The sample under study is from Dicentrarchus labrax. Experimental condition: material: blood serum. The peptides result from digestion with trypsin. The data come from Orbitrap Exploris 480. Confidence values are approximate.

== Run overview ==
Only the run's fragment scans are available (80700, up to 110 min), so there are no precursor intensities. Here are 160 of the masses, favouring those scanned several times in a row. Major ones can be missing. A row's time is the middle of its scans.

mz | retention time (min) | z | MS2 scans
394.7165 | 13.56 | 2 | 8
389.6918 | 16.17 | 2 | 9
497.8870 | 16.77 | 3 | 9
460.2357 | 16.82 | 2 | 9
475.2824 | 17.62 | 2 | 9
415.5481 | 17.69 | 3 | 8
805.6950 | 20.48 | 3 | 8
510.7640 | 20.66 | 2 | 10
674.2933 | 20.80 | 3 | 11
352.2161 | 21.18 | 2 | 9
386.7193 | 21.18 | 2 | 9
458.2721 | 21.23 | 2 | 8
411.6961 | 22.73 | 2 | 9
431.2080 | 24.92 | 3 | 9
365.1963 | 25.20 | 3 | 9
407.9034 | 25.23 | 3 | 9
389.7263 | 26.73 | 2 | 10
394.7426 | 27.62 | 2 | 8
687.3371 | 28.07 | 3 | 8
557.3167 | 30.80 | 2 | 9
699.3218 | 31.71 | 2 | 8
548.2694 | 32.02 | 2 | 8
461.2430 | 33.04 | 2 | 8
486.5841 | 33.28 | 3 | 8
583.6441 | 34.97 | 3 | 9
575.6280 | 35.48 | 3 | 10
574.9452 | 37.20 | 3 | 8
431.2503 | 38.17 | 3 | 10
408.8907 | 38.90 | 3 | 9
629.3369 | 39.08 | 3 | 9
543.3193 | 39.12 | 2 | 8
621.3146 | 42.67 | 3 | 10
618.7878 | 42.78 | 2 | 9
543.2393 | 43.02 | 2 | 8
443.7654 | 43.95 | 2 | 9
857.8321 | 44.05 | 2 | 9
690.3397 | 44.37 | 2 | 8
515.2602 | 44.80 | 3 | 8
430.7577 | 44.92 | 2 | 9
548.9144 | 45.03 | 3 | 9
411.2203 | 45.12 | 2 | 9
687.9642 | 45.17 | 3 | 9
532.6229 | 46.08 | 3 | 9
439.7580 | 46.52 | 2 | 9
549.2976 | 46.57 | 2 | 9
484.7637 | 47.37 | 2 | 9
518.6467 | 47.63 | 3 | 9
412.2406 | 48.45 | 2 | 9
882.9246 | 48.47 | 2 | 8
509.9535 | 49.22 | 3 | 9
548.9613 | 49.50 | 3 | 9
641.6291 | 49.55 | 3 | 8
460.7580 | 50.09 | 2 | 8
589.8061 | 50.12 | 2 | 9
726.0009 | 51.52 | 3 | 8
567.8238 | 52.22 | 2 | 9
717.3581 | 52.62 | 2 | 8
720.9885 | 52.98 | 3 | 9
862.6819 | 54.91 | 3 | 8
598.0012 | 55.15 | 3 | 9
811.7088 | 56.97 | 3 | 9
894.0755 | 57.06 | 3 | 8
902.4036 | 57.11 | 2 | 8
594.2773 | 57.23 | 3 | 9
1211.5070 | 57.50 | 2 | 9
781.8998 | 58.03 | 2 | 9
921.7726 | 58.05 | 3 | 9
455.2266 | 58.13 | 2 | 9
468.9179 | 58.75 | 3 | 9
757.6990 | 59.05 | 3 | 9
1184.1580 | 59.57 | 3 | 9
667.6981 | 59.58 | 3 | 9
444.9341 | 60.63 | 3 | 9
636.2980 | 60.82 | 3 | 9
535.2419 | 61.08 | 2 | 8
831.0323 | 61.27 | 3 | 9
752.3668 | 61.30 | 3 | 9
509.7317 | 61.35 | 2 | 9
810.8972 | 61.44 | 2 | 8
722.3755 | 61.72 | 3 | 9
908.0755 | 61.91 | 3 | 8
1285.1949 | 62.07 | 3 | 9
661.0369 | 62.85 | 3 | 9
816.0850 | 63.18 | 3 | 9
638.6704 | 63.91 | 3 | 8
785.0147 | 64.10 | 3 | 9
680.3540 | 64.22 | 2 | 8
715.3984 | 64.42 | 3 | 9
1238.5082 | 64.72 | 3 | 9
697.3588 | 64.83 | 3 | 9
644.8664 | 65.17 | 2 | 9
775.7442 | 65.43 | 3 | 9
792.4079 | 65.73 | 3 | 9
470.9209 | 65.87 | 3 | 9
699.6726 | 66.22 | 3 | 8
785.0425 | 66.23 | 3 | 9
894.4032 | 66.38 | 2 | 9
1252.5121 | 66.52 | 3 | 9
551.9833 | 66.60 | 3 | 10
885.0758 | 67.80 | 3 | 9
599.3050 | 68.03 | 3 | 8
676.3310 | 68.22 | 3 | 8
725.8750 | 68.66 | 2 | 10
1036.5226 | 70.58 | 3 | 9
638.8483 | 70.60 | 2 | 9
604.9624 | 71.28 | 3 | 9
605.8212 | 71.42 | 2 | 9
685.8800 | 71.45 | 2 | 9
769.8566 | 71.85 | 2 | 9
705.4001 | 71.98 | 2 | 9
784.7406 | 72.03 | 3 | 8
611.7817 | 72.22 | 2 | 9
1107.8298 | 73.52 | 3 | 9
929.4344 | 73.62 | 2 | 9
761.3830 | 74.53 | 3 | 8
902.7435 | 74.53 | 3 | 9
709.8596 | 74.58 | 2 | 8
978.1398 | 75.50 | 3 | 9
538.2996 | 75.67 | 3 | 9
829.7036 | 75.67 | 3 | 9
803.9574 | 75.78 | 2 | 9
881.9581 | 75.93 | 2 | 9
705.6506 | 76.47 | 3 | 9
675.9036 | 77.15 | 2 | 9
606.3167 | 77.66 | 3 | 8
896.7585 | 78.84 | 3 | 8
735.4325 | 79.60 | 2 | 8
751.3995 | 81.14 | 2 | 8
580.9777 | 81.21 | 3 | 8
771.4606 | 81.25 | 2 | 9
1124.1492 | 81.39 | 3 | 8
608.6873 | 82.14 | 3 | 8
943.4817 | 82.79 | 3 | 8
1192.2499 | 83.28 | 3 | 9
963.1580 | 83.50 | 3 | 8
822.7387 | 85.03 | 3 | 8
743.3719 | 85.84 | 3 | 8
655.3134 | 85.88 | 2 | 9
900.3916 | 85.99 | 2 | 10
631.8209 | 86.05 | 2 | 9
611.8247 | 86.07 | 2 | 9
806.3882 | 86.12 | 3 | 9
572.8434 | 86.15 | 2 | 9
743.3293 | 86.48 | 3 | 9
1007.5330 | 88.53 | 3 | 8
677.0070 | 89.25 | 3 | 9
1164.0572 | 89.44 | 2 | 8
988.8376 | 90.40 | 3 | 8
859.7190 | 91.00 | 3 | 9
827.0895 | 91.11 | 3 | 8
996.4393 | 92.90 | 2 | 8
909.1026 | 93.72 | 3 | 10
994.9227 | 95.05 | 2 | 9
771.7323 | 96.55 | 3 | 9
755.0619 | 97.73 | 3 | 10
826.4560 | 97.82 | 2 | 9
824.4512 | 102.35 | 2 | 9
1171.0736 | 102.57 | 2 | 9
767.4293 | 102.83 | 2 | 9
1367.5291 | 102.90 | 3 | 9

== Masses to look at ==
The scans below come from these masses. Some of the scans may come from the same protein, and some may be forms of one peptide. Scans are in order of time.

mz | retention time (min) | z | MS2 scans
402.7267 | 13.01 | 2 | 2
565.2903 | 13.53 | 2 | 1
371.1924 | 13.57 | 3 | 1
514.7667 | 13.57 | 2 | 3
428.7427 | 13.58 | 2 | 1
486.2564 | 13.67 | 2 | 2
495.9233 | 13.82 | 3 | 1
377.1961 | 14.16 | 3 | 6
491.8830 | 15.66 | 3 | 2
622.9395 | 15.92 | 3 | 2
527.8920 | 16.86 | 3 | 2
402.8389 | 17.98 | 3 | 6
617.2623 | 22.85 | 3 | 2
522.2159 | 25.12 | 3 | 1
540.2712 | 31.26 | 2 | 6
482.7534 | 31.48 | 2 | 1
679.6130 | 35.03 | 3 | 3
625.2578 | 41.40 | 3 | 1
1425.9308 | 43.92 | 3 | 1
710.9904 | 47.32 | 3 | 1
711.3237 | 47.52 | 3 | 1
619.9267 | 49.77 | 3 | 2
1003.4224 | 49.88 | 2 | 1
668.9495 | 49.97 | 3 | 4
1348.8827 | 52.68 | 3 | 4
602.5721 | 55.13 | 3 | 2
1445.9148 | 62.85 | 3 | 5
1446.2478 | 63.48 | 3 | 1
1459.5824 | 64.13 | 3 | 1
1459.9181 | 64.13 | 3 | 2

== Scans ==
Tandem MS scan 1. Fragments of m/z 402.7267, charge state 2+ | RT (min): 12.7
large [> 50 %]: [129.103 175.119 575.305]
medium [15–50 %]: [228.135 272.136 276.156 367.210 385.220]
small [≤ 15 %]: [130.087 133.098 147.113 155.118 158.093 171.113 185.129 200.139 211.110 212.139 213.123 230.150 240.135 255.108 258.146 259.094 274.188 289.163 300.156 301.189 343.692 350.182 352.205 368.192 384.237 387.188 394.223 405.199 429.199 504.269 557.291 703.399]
Suggested sequence: TKAVEEK - 95%
Protein: Hemopexin (Wap65, A1YTM9)
Ion assignments: 129.103 -> y1-18, 130.087 -> y1-17, 147.113 -> y1, 212.139 -> b2-18, 213.123 -> b2-17, 230.150 -> b2, 258.146 -> y2-18, 276.156 -> y2, 300.156 -> int(AVE), 301.189 -> b3, 343.692 -> y6-17^2+, 352.205 -> y6^2+, 387.188 -> y3-18, 405.199 -> y3, 429.199 -> int(AVEE), 504.269 -> y4, 557.291 -> y5-18, 575.305 -> y5, 703.399 -> y6

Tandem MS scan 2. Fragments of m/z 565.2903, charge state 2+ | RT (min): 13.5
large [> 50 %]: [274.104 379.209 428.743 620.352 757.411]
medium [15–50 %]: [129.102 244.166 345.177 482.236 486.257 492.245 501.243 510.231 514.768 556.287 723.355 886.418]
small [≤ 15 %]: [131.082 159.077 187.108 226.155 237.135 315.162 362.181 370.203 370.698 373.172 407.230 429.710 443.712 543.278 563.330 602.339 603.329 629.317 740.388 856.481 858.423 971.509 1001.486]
Suggested sequence: TGDVHGRYPK - 99%
Protein: Hemopexin (Wap65, A1YTM9)
Ion assignments: 129.102 -> y1-18, 131.082 -> a2, 159.077 -> b2, 226.155 -> y2-18, 237.135 -> int(VH), 244.166 -> y2, 274.104 -> b3, 345.177 -> a4, 362.181 -> b7^2+, 370.698 -> y6-17^2+, 373.172 -> b4, 379.209 -> y6^2+, 407.230 -> y3, 428.743 -> y7^2+, 443.712 -> b8^2+, 482.236 -> a5, 486.257 -> y8^2+, 510.231 -> b5, 514.768 -> y9^2+, 556.287 -> precursor-18^2+, 563.330 -> y4, 603.329 -> y5-17, 620.352 -> y5, 723.355 -> b7, 740.388 -> y6-17, 757.411 -> y6, 856.481 -> y7, 858.423 -> a8, 886.418 -> b8, 971.509 -> y8

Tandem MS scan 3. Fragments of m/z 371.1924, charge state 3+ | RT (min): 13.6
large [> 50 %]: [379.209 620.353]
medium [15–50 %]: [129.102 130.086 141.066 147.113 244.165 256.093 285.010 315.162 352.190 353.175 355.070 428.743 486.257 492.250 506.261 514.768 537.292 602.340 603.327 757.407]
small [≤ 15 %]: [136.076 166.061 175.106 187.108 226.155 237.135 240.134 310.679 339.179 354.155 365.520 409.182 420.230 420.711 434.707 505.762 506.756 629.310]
Relative to scan 2, the neutral mass is about 18.01 Da lighter. Recurring here: scan 2's y2, y5, y6, y6^2+, y7^2+, y8^2+ and y9^2+. Shifted by that mass, divided by the ion's charge: that scan's b2 to 141.066, b3 to 256.093, b7^2+ to 353.175, b8^2+ to 434.707.
Suggested sequence: T[Dehydrated]GDVHGRYPK - 90%
Protein: Hemopexin (Wap65, A1YTM9)
Ion assignments: 129.102 -> y1-18, 130.086 -> y1-17, 136.076 -> imm Y, 141.066 -> b2, 147.113 -> y1, 226.155 -> y2-18, 237.135 -> int(VH), 244.165 -> y2, 256.093 -> b3, 310.679 -> y5^2+, 353.175 -> b7^2+, 365.520 -> precursor-17^3+, 379.209 -> y6^2+, 409.182 -> int(GDVH), 420.230 -> y7-17^2+, 428.743 -> y7^2+, 434.707 -> b8^2+, 486.257 -> y8^2+, 505.762 -> y9-18^2+, 506.261 -> y9-18^2+ 13C, 514.768 -> y9^2+, 603.327 -> y5-17, 620.353 -> y5, 757.407 -> y6

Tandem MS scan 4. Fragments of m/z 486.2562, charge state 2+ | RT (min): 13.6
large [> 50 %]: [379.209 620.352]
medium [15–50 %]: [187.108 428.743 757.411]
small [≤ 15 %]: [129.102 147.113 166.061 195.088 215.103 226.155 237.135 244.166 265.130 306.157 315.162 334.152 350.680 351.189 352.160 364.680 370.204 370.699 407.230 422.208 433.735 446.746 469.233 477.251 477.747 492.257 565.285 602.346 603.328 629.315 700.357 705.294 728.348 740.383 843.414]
Compared with scan 2, this peptide measures about 158.07 Da lighter. Recurring here: that scan's y2, y3, y5, y6, y6^2+ and y7^2+. Moved by the same mass, divided by the ion's charge: scan 2's b4 to 215.103 (b2 here), b5 to 352.160 (b3 here), b7 to 565.285 (b5 here), b8 to 728.348 (b6 here), b8^2+ to 364.680 (b6^2+ here).
Suggested sequence: DVHGRYPK - 99%
Protein: Hemopexin (Wap65, A1YTM9)
Ion assignments: 129.102 -> y1-18, 147.113 -> y1, 187.108 -> a2, 195.088 -> int(HG), 215.103 -> b2, 226.155 -> y2-18, 237.135 -> int(VH), 244.166 -> y2, 334.152 -> b3-18, 351.189 -> int(HGR), 352.160 -> b3, 364.680 -> b6^2+, 370.699 -> y6-17^2+, 379.209 -> y6^2+, 407.230 -> y3, 428.743 -> y7^2+, 477.251 -> precursor-18^2+, 477.747 -> precursor-17^2+, 565.285 -> b5, 603.328 -> y5-17, 620.352 -> y5, 700.357 -> a6, 728.348 -> b6, 740.383 -> y6-17, 757.411 -> y6

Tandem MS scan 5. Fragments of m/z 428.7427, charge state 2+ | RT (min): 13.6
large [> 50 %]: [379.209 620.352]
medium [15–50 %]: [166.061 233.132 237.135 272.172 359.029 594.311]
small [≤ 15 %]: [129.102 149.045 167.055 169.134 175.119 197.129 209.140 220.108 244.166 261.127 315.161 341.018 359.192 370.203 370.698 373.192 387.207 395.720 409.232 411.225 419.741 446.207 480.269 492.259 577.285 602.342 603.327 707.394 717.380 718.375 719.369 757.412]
Relative to scan 4, the neutral mass is about 115.03 Da lighter. The peaks in common include scan 4's y2, y5, y6 and y6^2+. Shifted by that mass: that scan's b3 to 237.135 (b2 here).
Suggested sequence: VHGRYPK - 90%
Protein: Hemopexin (Wap65, A1YTM9)
Ion assignments: 129.102 -> y1-18, 209.140 -> a2, 237.135 -> b2, 244.166 -> y2, 370.698 -> y6-17^2+, 379.209 -> y6^2+, 419.741 -> precursor-18^2+, 603.327 -> y5-17, 620.352 -> y5, 757.412 -> y6

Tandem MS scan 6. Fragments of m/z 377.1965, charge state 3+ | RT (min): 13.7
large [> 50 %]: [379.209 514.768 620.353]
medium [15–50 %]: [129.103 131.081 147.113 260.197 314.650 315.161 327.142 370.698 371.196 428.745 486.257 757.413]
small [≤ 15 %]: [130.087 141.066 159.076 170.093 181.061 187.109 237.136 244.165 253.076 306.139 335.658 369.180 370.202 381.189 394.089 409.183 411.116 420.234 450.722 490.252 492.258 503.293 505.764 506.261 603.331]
Same neutral mass as scan 2, at another charge and at about the same time. Recurring here: scan 2's b2, y2, y5, y6, y6^2+, y7^2+, y8^2+ and y9^2+.
Suggested sequence: TGDVHGRYPK - 99%
Protein: Hemopexin (Wap65, A1YTM9)
Ion assignments: 129.103 -> y1-18, 130.087 -> y1-17, 131.081 -> a2, 141.066 -> b2-18, 147.113 -> y1, 159.076 -> b2, 237.136 -> int(VH), 244.165 -> y2, 370.698 -> y6-17^2+, 371.196 -> precursor-18^3+, 379.209 -> y6^2+, 409.183 -> int(GDVH), 420.234 -> y7-17^2+, 428.745 -> y7^2+, 486.257 -> y8^2+, 505.764 -> y9-18^2+, 506.261 -> y9-18^2+ 13C, 514.768 -> y9^2+, 603.331 -> y5-17, 620.353 -> y5, 757.413 -> y6

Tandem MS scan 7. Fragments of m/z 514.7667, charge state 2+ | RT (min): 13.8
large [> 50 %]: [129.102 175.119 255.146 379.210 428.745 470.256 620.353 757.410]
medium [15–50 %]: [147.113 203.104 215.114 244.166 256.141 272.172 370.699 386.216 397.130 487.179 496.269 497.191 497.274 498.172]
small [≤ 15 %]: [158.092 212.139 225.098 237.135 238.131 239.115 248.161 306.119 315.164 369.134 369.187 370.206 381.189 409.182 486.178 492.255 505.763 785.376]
Relative to scan 4, this peptide measures about 57.02 Da heavier. The peaks in common include that scan's y1, y2, y5, y6, y6^2+ and y7^2+. Shifted by that mass: that scan's b3 to 409.182 (b4 here), b6 to 785.376 (b7 here).
Suggested sequence: GDVHGRYPK - 99%
Protein: Hemopexin (Wap65, A1YTM9)
Ion assignments: 129.102 -> y1-18, 147.113 -> y1, 244.166 -> y2, 370.699 -> y6-17^2+, 379.210 -> y6^2+, 381.189 -> a4, 409.182 -> b4, 428.745 -> y7^2+, 505.763 -> precursor-18^2+, 620.353 -> y5, 757.410 -> y6, 785.376 -> b7

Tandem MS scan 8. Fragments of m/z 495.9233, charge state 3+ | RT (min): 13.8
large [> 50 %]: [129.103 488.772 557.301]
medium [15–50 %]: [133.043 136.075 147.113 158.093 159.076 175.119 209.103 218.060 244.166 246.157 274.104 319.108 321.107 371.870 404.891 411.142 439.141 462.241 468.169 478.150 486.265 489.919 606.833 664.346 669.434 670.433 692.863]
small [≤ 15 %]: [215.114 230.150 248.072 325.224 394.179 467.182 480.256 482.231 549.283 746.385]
Against scan 6, this peptide measures about 356.18 Da heavier. Shared peaks include scan 6's b2. Shifted by that mass, divided by the ion's charge: that scan's y6^2+ to 557.301 (y9^2+ here), y7^2+ to 606.833 (y10^2+ here), y8^2+ to 664.346 (y11^2+ here), y9^2+ to 692.863 (y12^2+ here).
Suggested sequence: TGDVHGRYPKEAR - 99%
Protein: Hemopexin (Wap65, A1YTM9)
Ion assignments: 136.075 -> imm Y, 158.093 -> y1-17, 159.076 -> b2, 175.119 -> y1, 246.157 -> y2, 274.104 -> b3, 404.891 -> y10^3+, 462.241 -> y12^3+, 480.256 -> y8-17^2+, 486.265 -> y4-17, 488.772 -> y8^2+, 489.919 -> precursor-18^3+, 557.301 -> y9^2+, 606.833 -> y10^2+, 664.346 -> y11^2+, 692.863 -> y12^2+, 746.385 -> y6-17

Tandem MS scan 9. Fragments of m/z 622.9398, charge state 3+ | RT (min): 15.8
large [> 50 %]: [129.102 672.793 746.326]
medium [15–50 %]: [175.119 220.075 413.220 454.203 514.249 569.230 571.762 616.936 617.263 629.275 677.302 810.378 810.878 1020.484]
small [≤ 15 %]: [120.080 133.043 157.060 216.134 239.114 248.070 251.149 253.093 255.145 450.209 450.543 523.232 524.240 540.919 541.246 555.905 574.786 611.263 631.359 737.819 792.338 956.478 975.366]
Suggested sequence: C[Carbamidomethyl]SKFSDDSDHVERER - 99%
Protein: Hemopexin (Wap65, A1YTM9)
Ion assignments: 120.080 -> imm F, 133.043 -> a1, 175.119 -> y1, 216.134 -> int(SK), 220.075 -> a2, 248.070 -> b2, 253.093 -> int(DH), 413.220 -> y6^2+, 514.249 -> y8^2+, 523.232 -> b4, 571.762 -> y9^2+, 616.936 -> precursor-18^3+, 617.263 -> precursor-17^3+, 629.275 -> y10^2+, 672.793 -> y11^2+, 737.819 -> y12-17^2+, 746.326 -> y12^2+, 810.378 -> y13^2+, 810.878 -> y13^2+ 13C

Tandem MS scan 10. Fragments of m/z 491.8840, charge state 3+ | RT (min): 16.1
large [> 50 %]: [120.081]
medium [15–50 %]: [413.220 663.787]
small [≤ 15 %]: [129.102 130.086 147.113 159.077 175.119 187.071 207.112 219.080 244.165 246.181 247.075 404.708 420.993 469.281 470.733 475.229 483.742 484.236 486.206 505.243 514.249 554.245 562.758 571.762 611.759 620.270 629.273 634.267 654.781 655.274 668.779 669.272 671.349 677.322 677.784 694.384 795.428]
Suggested sequence: FSD[Dehydrated]DSDHVERER - 30%; else FSDD[Dehydrated]SDHVERER - 30%; else FS[Dehydrated]DDSDHVERER - 25%; else FSDDS[Dehydrated]DHVERER - 5%
The fragments leave the site open.
Protein: Hemopexin (Wap65, A1YTM9)
Ion assignments (best match): 120.081 -> imm F, 175.119 -> y1, 207.112 -> a2, 404.708 -> y6-17^2+, 413.220 -> y6^2+, 470.733 -> y7^2+, 486.206 -> precursor-17^3+, 505.243 -> y8-18^2+, 514.249 -> y8^2+, 562.758 -> y9-18^2+, 571.762 -> y9^2+, 611.759 -> y10-17^2+, 620.270 -> y10^2+, 654.781 -> y11-18^2+, 655.274 -> y11-17^2+, 663.787 -> y11^2+, 671.349 -> y5-17

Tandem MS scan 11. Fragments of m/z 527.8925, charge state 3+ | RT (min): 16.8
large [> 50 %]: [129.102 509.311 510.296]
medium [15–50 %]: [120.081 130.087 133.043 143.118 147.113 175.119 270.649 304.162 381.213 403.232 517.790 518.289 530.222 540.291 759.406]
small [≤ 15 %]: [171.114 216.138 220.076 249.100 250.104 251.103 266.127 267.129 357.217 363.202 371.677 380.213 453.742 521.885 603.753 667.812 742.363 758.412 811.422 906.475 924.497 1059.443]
Against scan 9, this peptide measures about 285.14 Da lighter. Shared peaks include that scan's y1. Shifted by that mass, divided by the ion's charge: that scan's y6^2+ to 270.649 (y4^2+ here), y8^2+ to 371.677 (y6^2+ here), y11^2+ to 530.222 (y9^2+ here), y12^2+ to 603.753 (y10^2+ here), y13^2+ to 667.812 (y11^2+ here).
Suggested sequence: C[Carbamidomethyl]SKFSDDSDHVER - 99%
Protein: Hemopexin (Wap65, A1YTM9)
Ion assignments: 120.081 -> imm F, 133.043 -> a1, 175.119 -> y1, 220.076 -> a2, 270.649 -> y4^2+, 304.162 -> y2, 363.202 -> int(SKF), 371.677 -> y6^2+, 403.232 -> y3, 521.885 -> precursor-18^3+, 530.222 -> y9^2+, 540.291 -> y4, 603.753 -> y10^2+, 667.812 -> y11^2+, 1059.443 -> y9

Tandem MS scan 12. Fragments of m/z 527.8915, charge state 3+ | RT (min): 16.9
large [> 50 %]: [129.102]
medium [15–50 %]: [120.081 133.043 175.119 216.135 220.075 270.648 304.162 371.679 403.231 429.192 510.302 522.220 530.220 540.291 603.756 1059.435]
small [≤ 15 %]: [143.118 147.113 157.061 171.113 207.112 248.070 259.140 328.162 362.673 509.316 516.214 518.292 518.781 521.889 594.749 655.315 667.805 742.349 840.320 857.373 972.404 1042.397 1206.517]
The same precursor as scan 11 and at about the same time. Recurring here: scan 11's y3, y4, y4^2+, y6^2+, y9, y9^2+, y10^2+ and y11^2+.
Suggested sequence: C[Carbamidomethyl]SKFSDDSDHVER - 99%
Protein: Hemopexin (Wap65, A1YTM9)
Ion assignments: 120.081 -> imm F, 133.043 -> a1, 175.119 -> y1, 216.135 -> int(SK), 220.075 -> a2, 248.070 -> b2, 270.648 -> y4^2+, 304.162 -> y2, 328.162 -> y5^2+, 362.673 -> y6-18^2+, 371.679 -> y6^2+, 403.231 -> y3, 429.192 -> y7^2+, 521.889 -> precursor-18^3+, 522.220 -> precursor-17^3+, 530.220 -> y9^2+, 540.291 -> y4, 594.749 -> y10-18^2+, 603.756 -> y10^2+, 655.315 -> y5, 667.805 -> y11^2+, 742.349 -> y6, 840.320 -> b7, 857.373 -> y7, 972.404 -> y8, 1059.435 -> y9

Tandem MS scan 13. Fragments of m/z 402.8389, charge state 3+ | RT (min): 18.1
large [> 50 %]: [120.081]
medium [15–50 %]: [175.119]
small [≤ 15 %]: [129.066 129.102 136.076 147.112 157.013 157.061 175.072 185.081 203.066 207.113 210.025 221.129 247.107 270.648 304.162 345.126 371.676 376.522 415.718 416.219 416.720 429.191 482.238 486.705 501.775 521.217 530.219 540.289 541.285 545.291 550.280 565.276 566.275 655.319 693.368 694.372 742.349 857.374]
Compared with scan 12, this peptide measures about 375.16 Da lighter. The peaks in common include scan 12's y4, y4^2+, y5, y6, y6^2+, y7, y7^2+ and y9^2+.
Suggested sequence: FSDDSDHVER - 99%
Protein: Hemopexin (Wap65, A1YTM9)
Ion assignments: 120.081 -> imm F, 175.072 -> int(SD-28), 175.119 -> y1, 203.066 -> int(SD), 207.113 -> a2, 270.648 -> y4^2+, 304.162 -> y2, 371.676 -> y6^2+, 429.191 -> y7^2+, 486.705 -> y8^2+, 521.217 -> y9-18^2+, 530.219 -> y9^2+, 540.289 -> y4, 655.319 -> y5, 742.349 -> y6, 857.374 -> y7

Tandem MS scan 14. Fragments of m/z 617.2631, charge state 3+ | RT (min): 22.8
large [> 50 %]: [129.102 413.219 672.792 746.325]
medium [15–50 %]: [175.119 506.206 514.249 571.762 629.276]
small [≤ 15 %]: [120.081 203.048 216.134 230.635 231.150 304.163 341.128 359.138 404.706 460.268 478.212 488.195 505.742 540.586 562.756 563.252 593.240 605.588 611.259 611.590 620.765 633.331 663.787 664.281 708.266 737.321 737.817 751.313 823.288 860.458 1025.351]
Against scan 9, the neutral mass is about 17.03 Da lighter. The peaks in common include that scan's y1, y6^2+, y8^2+, y9^2+, y10^2+, y11^2+ and y12^2+. Moved by the same mass: scan 9's b4 to 506.206.
Suggested sequence: C[Pyro-carbamidomethyl]SKFSDDSDHVERER - 70%
Protein: Hemopexin (Wap65, A1YTM9), if the peptide is right
Ion assignments: 120.081 -> imm F, 175.119 -> y1, 203.048 -> a2, 216.134 -> int(SK), 230.635 -> y3^2+, 304.163 -> y2, 341.128 -> b3-18, 359.138 -> b3, 404.706 -> y6-17^2+, 413.219 -> y6^2+, 478.212 -> a4, 488.195 -> b4-18, 506.206 -> b4, 514.249 -> y8^2+, 540.586 -> y13^3+, 562.756 -> y9-18^2+, 563.252 -> y9-17^2+, 571.762 -> y9^2+, 593.240 -> b5, 611.259 -> precursor-18^3+, 611.590 -> precursor-17^3+, 620.765 -> y10-17^2+, 629.276 -> y10^2+, 663.787 -> y11-18^2+, 664.281 -> y11-17^2+, 672.792 -> y11^2+, 708.266 -> b6, 737.321 -> y12-18^2+, 737.817 -> y12-17^2+, 746.325 -> y12^2+, 823.288 -> b7, 1025.351 -> b9

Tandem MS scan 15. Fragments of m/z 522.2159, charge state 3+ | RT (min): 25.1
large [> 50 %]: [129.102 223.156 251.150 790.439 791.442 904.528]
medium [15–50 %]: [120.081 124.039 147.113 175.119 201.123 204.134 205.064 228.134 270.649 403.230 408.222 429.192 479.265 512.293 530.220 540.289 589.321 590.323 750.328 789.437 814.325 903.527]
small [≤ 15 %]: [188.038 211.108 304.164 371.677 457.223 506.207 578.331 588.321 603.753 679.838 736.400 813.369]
Relative to scan 12, the neutral mass is about 17.03 Da lighter. The peaks in common include that scan's y2, y3, y4, y4^2+, y6^2+, y7^2+, y9^2+ and y10^2+.
Suggested sequence: C[Pyro-carbamidomethyl]SKFSDDSDHVER - 70%
Protein: Hemopexin (Wap65, A1YTM9), if the peptide is right
Ion assignments: 120.081 -> imm F, 175.119 -> y1, 270.649 -> y4^2+, 304.164 -> y2, 371.677 -> y6^2+, 403.230 -> y3, 429.192 -> y7^2+, 506.207 -> b4, 530.220 -> y9^2+, 540.289 -> y4, 603.753 -> y10^2+

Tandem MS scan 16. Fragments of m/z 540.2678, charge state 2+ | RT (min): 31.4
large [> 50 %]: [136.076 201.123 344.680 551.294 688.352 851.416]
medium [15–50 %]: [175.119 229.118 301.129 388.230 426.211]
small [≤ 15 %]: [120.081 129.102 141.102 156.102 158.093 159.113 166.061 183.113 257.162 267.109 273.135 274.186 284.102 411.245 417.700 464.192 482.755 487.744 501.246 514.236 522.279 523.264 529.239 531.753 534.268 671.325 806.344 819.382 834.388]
Suggested sequence: DIYHYNVR - 99%
Protein: Hemopexin (Wap65, A1YTM9)
Ion assignments: 136.076 -> imm Y, 158.093 -> y1-17, 175.119 -> y1, 201.123 -> a2, 229.118 -> b2, 257.162 -> y2-17, 273.135 -> int(YH-28), 274.186 -> y2, 301.129 -> int(YH), 344.680 -> y5^2+, 388.230 -> y3, 417.700 -> y6-17^2+, 426.211 -> y6^2+, 464.192 -> int(YHY), 482.755 -> y7^2+, 501.246 -> a4, 529.239 -> b4, 531.753 -> precursor-17^2+, 534.268 -> y4-17, 551.294 -> y4, 671.325 -> y5-17, 688.352 -> y5, 806.344 -> b6, 834.388 -> y6-17, 851.416 -> y6

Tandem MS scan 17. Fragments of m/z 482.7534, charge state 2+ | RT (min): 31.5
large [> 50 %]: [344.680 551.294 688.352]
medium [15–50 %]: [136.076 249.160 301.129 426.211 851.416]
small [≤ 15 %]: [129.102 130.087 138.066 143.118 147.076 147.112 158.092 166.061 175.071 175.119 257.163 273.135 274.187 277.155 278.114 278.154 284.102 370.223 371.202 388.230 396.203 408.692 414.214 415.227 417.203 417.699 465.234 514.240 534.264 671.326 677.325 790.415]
Against scan 16, the neutral mass is about 115.03 Da lighter. Recurring here: that scan's y1, y2, y3, y4, y5, y5^2+, y6 and y6^2+. Moved by the same mass: that scan's b4 to 414.214 (b3 here).
Suggested sequence: IYHYNVR - 99%
Protein: Hemopexin (Wap65, A1YTM9)
Ion assignments: 136.076 -> imm Y, 158.092 -> y1-17, 175.119 -> y1, 249.160 -> a2, 257.163 -> y2-17, 273.135 -> int(YH-28), 274.187 -> y2, 277.155 -> b2, 278.114 -> int(YN), 301.129 -> int(YH), 344.680 -> y5^2+, 371.202 -> y3-17, 388.230 -> y3, 396.203 -> b3-18, 414.214 -> b3, 417.699 -> y6-17^2+, 426.211 -> y6^2+, 514.240 -> int(HYNV), 534.264 -> y4-17, 551.294 -> y4, 671.326 -> y5-17, 688.352 -> y5, 851.416 -> y6

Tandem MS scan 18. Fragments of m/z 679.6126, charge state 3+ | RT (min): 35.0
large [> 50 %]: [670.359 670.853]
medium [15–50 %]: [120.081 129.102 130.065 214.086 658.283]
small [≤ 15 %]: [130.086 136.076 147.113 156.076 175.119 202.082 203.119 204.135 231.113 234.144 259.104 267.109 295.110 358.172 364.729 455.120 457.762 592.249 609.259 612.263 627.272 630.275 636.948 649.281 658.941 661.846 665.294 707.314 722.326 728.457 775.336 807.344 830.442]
Suggested sequence: FM[Oxidation]EHFYC[Carbamidomethyl]FHGHM[Oxidation]FSK - 90%
Protein: Hemopexin (Wap65, A1YTM9)
Ion assignments: 120.081 -> imm F, 129.102 -> y1-18, 130.086 -> y1-17, 136.076 -> imm Y, 147.113 -> y1, 231.113 -> b2-64, 234.144 -> y2, 295.110 -> b2, 658.283 -> precursor-64^3+, 722.326 -> y6, 807.344 -> y12^2+

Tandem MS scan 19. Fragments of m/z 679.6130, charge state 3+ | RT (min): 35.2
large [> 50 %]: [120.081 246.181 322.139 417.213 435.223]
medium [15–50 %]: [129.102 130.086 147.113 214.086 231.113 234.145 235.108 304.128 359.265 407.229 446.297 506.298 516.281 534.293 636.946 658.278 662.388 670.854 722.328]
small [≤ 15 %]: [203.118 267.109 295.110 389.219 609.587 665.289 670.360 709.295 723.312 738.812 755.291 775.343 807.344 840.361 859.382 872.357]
The same precursor as scan 18 and at about the same time. Shared peaks include that scan's b2, y1, y2, y6 and y12^2+.
Suggested sequence: FM[Oxidation]EHFYC[Carbamidomethyl]FHGHM[Oxidation]FSK - 99%
Protein: Hemopexin (Wap65, A1YTM9)
Ion assignments: 120.081 -> imm F, 129.102 -> y1-18, 130.086 -> y1-17, 147.113 -> y1, 231.113 -> b2-64, 234.145 -> y2, 295.110 -> b2, 658.278 -> precursor-64^3+, 722.328 -> y6, 738.812 -> y11^2+, 755.291 -> b11^2+, 775.343 -> y12-64^2+, 807.344 -> y12^2+, 859.382 -> y7

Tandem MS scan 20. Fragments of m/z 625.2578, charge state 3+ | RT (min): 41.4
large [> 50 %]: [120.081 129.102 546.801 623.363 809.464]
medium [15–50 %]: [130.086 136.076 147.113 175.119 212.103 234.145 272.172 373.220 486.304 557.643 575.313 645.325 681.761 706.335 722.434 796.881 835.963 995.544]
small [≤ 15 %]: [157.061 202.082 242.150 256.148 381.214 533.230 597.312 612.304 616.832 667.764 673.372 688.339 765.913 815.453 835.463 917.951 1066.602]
Suggested sequence: M[Oxidation]EHFYC[Carbamidomethyl]FHGHMFSK - 50%; else MEH[Oxidation]FYC[Carbamidomethyl]FHGHMFSK - 15%; else MEHFYC[Carbamidomethyl]FH[Oxidation]GHMFSK - 15%
The fragments leave the site open.
Protein: Hemopexin (Wap65, A1YTM9)
Ion assignments (best match): 120.081 -> imm F, 129.102 -> y1-18, 130.086 -> y1-17, 136.076 -> imm Y, 147.113 -> y1, 234.145 -> y2, 381.214 -> y3, 533.230 -> y12^3+, 681.761 -> b10^2+, 706.335 -> y6

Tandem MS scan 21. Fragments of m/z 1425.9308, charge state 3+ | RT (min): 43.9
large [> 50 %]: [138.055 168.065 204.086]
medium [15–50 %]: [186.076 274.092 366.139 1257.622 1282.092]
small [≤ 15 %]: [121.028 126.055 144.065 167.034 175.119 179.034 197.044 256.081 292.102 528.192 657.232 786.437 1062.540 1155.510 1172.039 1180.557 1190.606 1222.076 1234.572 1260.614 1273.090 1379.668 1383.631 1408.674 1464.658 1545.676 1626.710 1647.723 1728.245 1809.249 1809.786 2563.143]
Suggested sequence: TKAVEEKEFQSMPN[Glycan:HexNAc4Hex5NeuAc1]C[Carbamidomethyl]TSAFR via the M+2 peak - 90%
Protein: Hemopexin (Wap65, A1YTM9)
Ion assignments: 138.055 -> ox HexNAc fragment, 144.065 -> ox HexNAc fragment, 168.065 -> ox HexNAc-2H2O, 175.119 -> y1, 186.076 -> ox HexNAc-H2O, 204.086 -> ox HexNAc, 274.092 -> ox NeuAc-H2O, 292.102 -> ox NeuAc, 366.139 -> ox HexHexNAc, 528.192 -> ox Hex2HexNAc, 657.232 -> ox HexHexNAcNeuAc, 786.437 -> b7, 1062.540 -> b9, 1180.557 -> Y0^2+, 1190.606 -> b10, 1260.614 -> b11-17, 1282.092 -> Y1^2+, 1383.631 -> Y2^2+, 1408.674 -> b12, 1464.658 -> Y3^2+, 1545.676 -> Y4^2+, 1626.710 -> Y5^2+

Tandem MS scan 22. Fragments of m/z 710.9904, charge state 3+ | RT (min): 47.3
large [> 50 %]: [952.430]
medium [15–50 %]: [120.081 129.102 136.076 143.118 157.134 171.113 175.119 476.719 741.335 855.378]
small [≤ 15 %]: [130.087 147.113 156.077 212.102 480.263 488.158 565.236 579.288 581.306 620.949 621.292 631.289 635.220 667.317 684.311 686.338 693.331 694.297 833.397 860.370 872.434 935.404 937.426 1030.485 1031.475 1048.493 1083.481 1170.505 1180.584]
Suggested sequence: AVEEKEFQSMPNC[Carbamidomethyl]TSAFR - 99%
Protein: Hemopexin (Wap65, A1YTM9)
Ion assignments: 120.081 -> imm F, 143.118 -> a2, 171.113 -> b2, 175.119 -> y1, 212.102 -> int(PN), 476.719 -> y8^2+, 480.263 -> y4, 581.306 -> y5, 686.338 -> b6, 741.335 -> y6, 833.397 -> b7, 855.378 -> y7, 935.404 -> y8-17, 952.430 -> y8, 1030.485 -> b9-18, 1031.475 -> b9-17, 1048.493 -> b9, 1083.481 -> y9, 1170.505 -> y10

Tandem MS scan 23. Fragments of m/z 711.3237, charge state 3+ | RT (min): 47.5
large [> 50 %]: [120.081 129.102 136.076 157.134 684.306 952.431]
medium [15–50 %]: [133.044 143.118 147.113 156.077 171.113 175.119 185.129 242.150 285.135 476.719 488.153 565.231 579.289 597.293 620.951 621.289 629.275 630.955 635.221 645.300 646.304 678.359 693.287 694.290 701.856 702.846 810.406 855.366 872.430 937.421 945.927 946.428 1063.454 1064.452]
Suggested sequence: AVEEKEFQSMPNC[Carbamidomethyl]TSAFR via the M+1 peak - 60%
Protein: Hemopexin (Wap65, A1YTM9), if the peptide is right
Ion assignments: 120.081 -> imm F, 133.044 -> imm C(cam), 143.118 -> a2, 171.113 -> b2, 175.119 -> y1, 476.719 -> y8^2+, 952.431 -> y8

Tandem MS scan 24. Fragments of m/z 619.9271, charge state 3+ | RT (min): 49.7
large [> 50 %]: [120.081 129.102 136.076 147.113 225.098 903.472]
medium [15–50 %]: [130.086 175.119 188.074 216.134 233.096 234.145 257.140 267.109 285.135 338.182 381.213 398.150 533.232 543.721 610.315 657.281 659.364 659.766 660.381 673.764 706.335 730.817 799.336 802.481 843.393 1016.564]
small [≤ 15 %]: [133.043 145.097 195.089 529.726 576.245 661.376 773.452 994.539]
Suggested sequence: MEHFYC[Carbamidomethyl]FHGHMFSK - 99%
Protein: Hemopexin (Wap65, A1YTM9)
Ion assignments: 120.081 -> imm F, 129.102 -> y1-18, 130.086 -> y1-17, 133.043 -> imm C(cam), 136.076 -> imm Y, 147.113 -> y1, 195.089 -> int(HG), 216.134 -> y2-18, 233.096 -> a2, 234.145 -> y2, 257.140 -> int(HF-28), 267.109 -> int(EH), 285.135 -> int(HF), 381.213 -> y3, 398.150 -> b3, 533.232 -> y12^3+, 576.245 -> y13^3+, 657.281 -> y10^2+, 673.764 -> b10^2+, 706.335 -> y6, 730.817 -> y11^2+, 843.393 -> y7

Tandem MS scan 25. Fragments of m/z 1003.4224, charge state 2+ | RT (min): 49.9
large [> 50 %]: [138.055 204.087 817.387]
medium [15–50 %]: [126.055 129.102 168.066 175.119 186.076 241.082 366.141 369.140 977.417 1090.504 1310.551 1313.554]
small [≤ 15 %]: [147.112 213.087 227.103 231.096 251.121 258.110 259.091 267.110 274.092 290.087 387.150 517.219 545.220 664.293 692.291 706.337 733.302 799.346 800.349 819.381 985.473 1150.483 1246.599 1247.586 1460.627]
Suggested sequence: FMEHFYC[Carbamidomethyl]FHGHMFSK via the M+1 peak - 90%
Protein: Hemopexin (Wap65, A1YTM9)
Ion assignments: 129.102 -> y1-18, 147.112 -> y1, 251.121 -> a2, 545.220 -> b4, 664.293 -> a5, 692.291 -> b5, 706.337 -> y6, 799.346 -> y12^2+, 1150.483 -> y9, 1313.554 -> y10, 1460.627 -> y11

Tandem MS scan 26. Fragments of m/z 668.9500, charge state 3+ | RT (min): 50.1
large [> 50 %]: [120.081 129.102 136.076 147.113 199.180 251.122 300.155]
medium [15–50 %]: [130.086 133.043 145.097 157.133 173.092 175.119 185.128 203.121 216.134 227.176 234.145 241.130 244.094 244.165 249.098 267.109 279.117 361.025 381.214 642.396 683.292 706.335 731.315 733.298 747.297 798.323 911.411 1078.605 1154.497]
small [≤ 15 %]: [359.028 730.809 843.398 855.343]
Against scan 24, this peptide measures about 147.07 Da heavier. The peaks in common include that scan's y1, y2, y3, y6, y7 and y11^2+. Moved by the same mass, divided by the ion's charge: scan 24's b10^2+ to 747.297 (b11^2+ here).
Suggested sequence: FMEHFYC[Carbamidomethyl]FHGHMFSK - 99%
Protein: Hemopexin (Wap65, A1YTM9)
Ion assignments: 120.081 -> imm F, 129.102 -> y1-18, 130.086 -> y1-17, 133.043 -> imm C(cam), 136.076 -> imm Y, 147.113 -> y1, 216.134 -> y2-18, 234.145 -> y2, 251.122 -> a2, 279.117 -> b2, 381.214 -> y3, 706.335 -> y6, 730.809 -> y11^2+, 731.315 -> y11^2+ 13C, 747.297 -> b11^2+, 843.398 -> y7, 855.343 -> b6

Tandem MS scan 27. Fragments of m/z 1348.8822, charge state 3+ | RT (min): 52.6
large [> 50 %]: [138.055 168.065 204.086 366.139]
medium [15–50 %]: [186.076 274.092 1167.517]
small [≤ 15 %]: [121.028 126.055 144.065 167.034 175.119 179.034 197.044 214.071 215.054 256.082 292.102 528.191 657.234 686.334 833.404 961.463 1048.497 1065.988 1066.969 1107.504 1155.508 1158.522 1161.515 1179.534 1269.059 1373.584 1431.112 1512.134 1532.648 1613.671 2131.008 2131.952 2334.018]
Suggested sequence: AVEEKEFQSMPN[Glycan:HexNAc4Hex5NeuAc1]C[Carbamidomethyl]TSAFR - 90%
Protein: Hemopexin (Wap65, A1YTM9)
Ion assignments: 138.055 -> ox HexNAc fragment, 144.065 -> ox HexNAc fragment, 168.065 -> ox HexNAc-2H2O, 175.119 -> y1, 186.076 -> ox HexNAc-H2O, 204.086 -> ox HexNAc, 274.092 -> ox NeuAc-H2O, 292.102 -> ox NeuAc, 366.139 -> ox HexHexNAc, 528.191 -> ox Hex2HexNAc, 657.234 -> ox HexHexNAcNeuAc, 686.334 -> b6, 833.404 -> b7, 961.463 -> b8, 1048.497 -> b9, 1065.988 -> Y0^2+, 1161.515 -> b10-18, 1167.517 -> Y1^2+, 1179.534 -> b10, 1269.059 -> Y2^2+, 1431.112 -> Y4^2+, 1512.134 -> Y5^2+, 1532.648 -> b13-18, 2334.018 -> Y1

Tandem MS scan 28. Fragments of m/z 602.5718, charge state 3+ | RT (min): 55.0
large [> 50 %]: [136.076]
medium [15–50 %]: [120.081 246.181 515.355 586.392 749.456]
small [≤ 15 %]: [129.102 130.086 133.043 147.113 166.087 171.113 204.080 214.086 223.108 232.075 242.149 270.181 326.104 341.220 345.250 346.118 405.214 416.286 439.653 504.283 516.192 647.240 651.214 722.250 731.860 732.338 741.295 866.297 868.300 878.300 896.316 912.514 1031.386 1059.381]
Suggested sequence: not identified

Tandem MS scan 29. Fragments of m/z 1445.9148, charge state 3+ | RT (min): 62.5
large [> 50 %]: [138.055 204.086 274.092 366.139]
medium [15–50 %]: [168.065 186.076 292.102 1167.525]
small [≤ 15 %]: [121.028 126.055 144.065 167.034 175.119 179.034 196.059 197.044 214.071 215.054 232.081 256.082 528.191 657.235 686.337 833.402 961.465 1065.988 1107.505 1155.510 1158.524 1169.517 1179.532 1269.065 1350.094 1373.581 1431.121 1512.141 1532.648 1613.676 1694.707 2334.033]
Suggested sequence: AVEEKEFQSMPN[Glycan:HexNAc4Hex5NeuAc2]C[Carbamidomethyl]TSAFR - 90%
Protein: Hemopexin (Wap65, A1YTM9)
Ion assignments: 138.055 -> ox HexNAc fragment, 144.065 -> ox HexNAc fragment, 168.065 -> ox HexNAc-2H2O, 175.119 -> y1, 186.076 -> ox HexNAc-H2O, 204.086 -> ox HexNAc, 274.092 -> ox NeuAc-H2O, 292.102 -> ox NeuAc, 366.139 -> ox HexHexNAc, 528.191 -> ox Hex2HexNAc, 657.235 -> ox HexHexNAcNeuAc, 686.337 -> b6, 833.402 -> b7, 961.465 -> b8, 1065.988 -> Y0^2+, 1167.525 -> Y1^2+, 1179.532 -> b10, 1269.065 -> Y2^2+, 1350.094 -> Y3^2+, 1431.121 -> Y4^2+, 1512.141 -> Y5^2+, 1532.648 -> b13-18, 2334.033 -> Y1

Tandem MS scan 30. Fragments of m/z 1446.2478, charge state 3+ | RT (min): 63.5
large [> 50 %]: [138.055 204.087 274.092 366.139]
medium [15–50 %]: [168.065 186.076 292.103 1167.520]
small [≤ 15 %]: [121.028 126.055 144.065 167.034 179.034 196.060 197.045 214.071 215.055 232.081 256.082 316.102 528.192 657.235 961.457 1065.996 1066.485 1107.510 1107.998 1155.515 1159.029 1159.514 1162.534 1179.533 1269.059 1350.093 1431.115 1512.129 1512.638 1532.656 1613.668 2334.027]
Suggested sequence: no confident match

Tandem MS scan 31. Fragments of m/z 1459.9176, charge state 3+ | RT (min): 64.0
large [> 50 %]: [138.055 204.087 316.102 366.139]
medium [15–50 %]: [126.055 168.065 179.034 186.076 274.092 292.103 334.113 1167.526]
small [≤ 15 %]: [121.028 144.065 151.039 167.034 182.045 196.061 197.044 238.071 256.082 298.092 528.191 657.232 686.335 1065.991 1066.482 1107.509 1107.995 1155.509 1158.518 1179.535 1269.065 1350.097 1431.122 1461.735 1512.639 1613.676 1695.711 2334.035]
Suggested sequence: none found

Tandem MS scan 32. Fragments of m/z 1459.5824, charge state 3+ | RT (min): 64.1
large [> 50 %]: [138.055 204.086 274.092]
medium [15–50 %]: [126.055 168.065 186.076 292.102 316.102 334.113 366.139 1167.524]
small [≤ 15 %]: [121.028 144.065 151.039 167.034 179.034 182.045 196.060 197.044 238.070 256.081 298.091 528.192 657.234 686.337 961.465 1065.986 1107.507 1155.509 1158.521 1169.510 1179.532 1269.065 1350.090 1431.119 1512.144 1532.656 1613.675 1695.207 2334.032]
Suggested sequence: not identified

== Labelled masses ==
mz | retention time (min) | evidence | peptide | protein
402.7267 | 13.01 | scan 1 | TKAVEEK | Wap65
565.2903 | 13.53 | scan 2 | TGDVHGRYPK | Wap65
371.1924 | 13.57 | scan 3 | T[Dehydrated]GDVHGRYPK | Wap65
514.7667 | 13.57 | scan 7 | GDVHGRYPK | Wap65
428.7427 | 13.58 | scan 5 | VHGRYPK | Wap65
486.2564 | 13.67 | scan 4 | DVHGRYPK | Wap65
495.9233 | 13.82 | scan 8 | TGDVHGRYPKEAR | Wap65
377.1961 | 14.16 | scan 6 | TGDVHGRYPK | Wap65
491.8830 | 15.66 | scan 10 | FSD[Dehydrated]DSDHVERER (site uncertain) | Wap65
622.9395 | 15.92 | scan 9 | C[Carbamidomethyl]SKFSDDSDHVERER | Wap65
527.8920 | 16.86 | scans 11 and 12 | C[Carbamidomethyl]SKFSDDSDHVER | Wap65
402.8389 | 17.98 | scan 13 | FSDDSDHVER | Wap65
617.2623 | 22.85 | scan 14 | C[Pyro-carbamidomethyl]SKFSDDSDHVERER (uncertain) | Wap65, if the peptide is right
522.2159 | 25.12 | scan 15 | C[Pyro-carbamidomethyl]SKFSDDSDHVER (uncertain) | Wap65, if the peptide is right
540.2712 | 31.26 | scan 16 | DIYHYNVR | Wap65
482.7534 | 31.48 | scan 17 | IYHYNVR | Wap65
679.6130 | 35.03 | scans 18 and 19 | FM[Oxidation]EHFYC[Carbamidomethyl]FHGHM[Oxidation]FSK | Wap65
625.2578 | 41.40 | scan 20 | M[Oxidation]EHFYC[Carbamidomethyl]FHGHMFSK (site uncertain) | Wap65
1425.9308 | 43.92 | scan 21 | TKAVEEKEFQSMPN[Glycan:HexNAc4Hex5NeuAc1]C[Carbamidomethyl]TSAFR via the M+2 peak | Wap65
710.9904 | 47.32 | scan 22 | AVEEKEFQSMPNC[Carbamidomethyl]TSAFR | Wap65
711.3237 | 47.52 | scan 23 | AVEEKEFQSMPNC[Carbamidomethyl]TSAFR via the M+1 peak (uncertain) | Wap65, if the peptide is right
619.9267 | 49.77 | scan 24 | MEHFYC[Carbamidomethyl]FHGHMFSK | Wap65
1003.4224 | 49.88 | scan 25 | FMEHFYC[Carbamidomethyl]FHGHMFSK via the M+1 peak | Wap65
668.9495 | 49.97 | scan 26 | FMEHFYC[Carbamidomethyl]FHGHMFSK | Wap65
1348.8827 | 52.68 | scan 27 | AVEEKEFQSMPN[Glycan:HexNAc4Hex5NeuAc1]C[Carbamidomethyl]TSAFR | Wap65
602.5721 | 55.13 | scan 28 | unknown | -
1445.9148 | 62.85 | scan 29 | AVEEKEFQSMPN[Glycan:HexNAc4Hex5NeuAc2]C[Carbamidomethyl]TSAFR | Wap65
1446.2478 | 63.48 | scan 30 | unknown | -
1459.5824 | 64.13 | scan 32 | unknown | -
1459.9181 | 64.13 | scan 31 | unknown | -

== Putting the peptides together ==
- Scans 1, 2, 3, 4, 5, 6, 7, 8, 9, 10, 11, 12, 13, 16, 17, 18, 19, 20, 21, 22, 24, 25, 26, 27 and 29: 16 peptides of Hemopexin (Wap65, A1YTM9). These scans cover residues 158-200, 205-217 and 223-237 of its 427 residues. Scans 14, 15 and 23 may belong here too.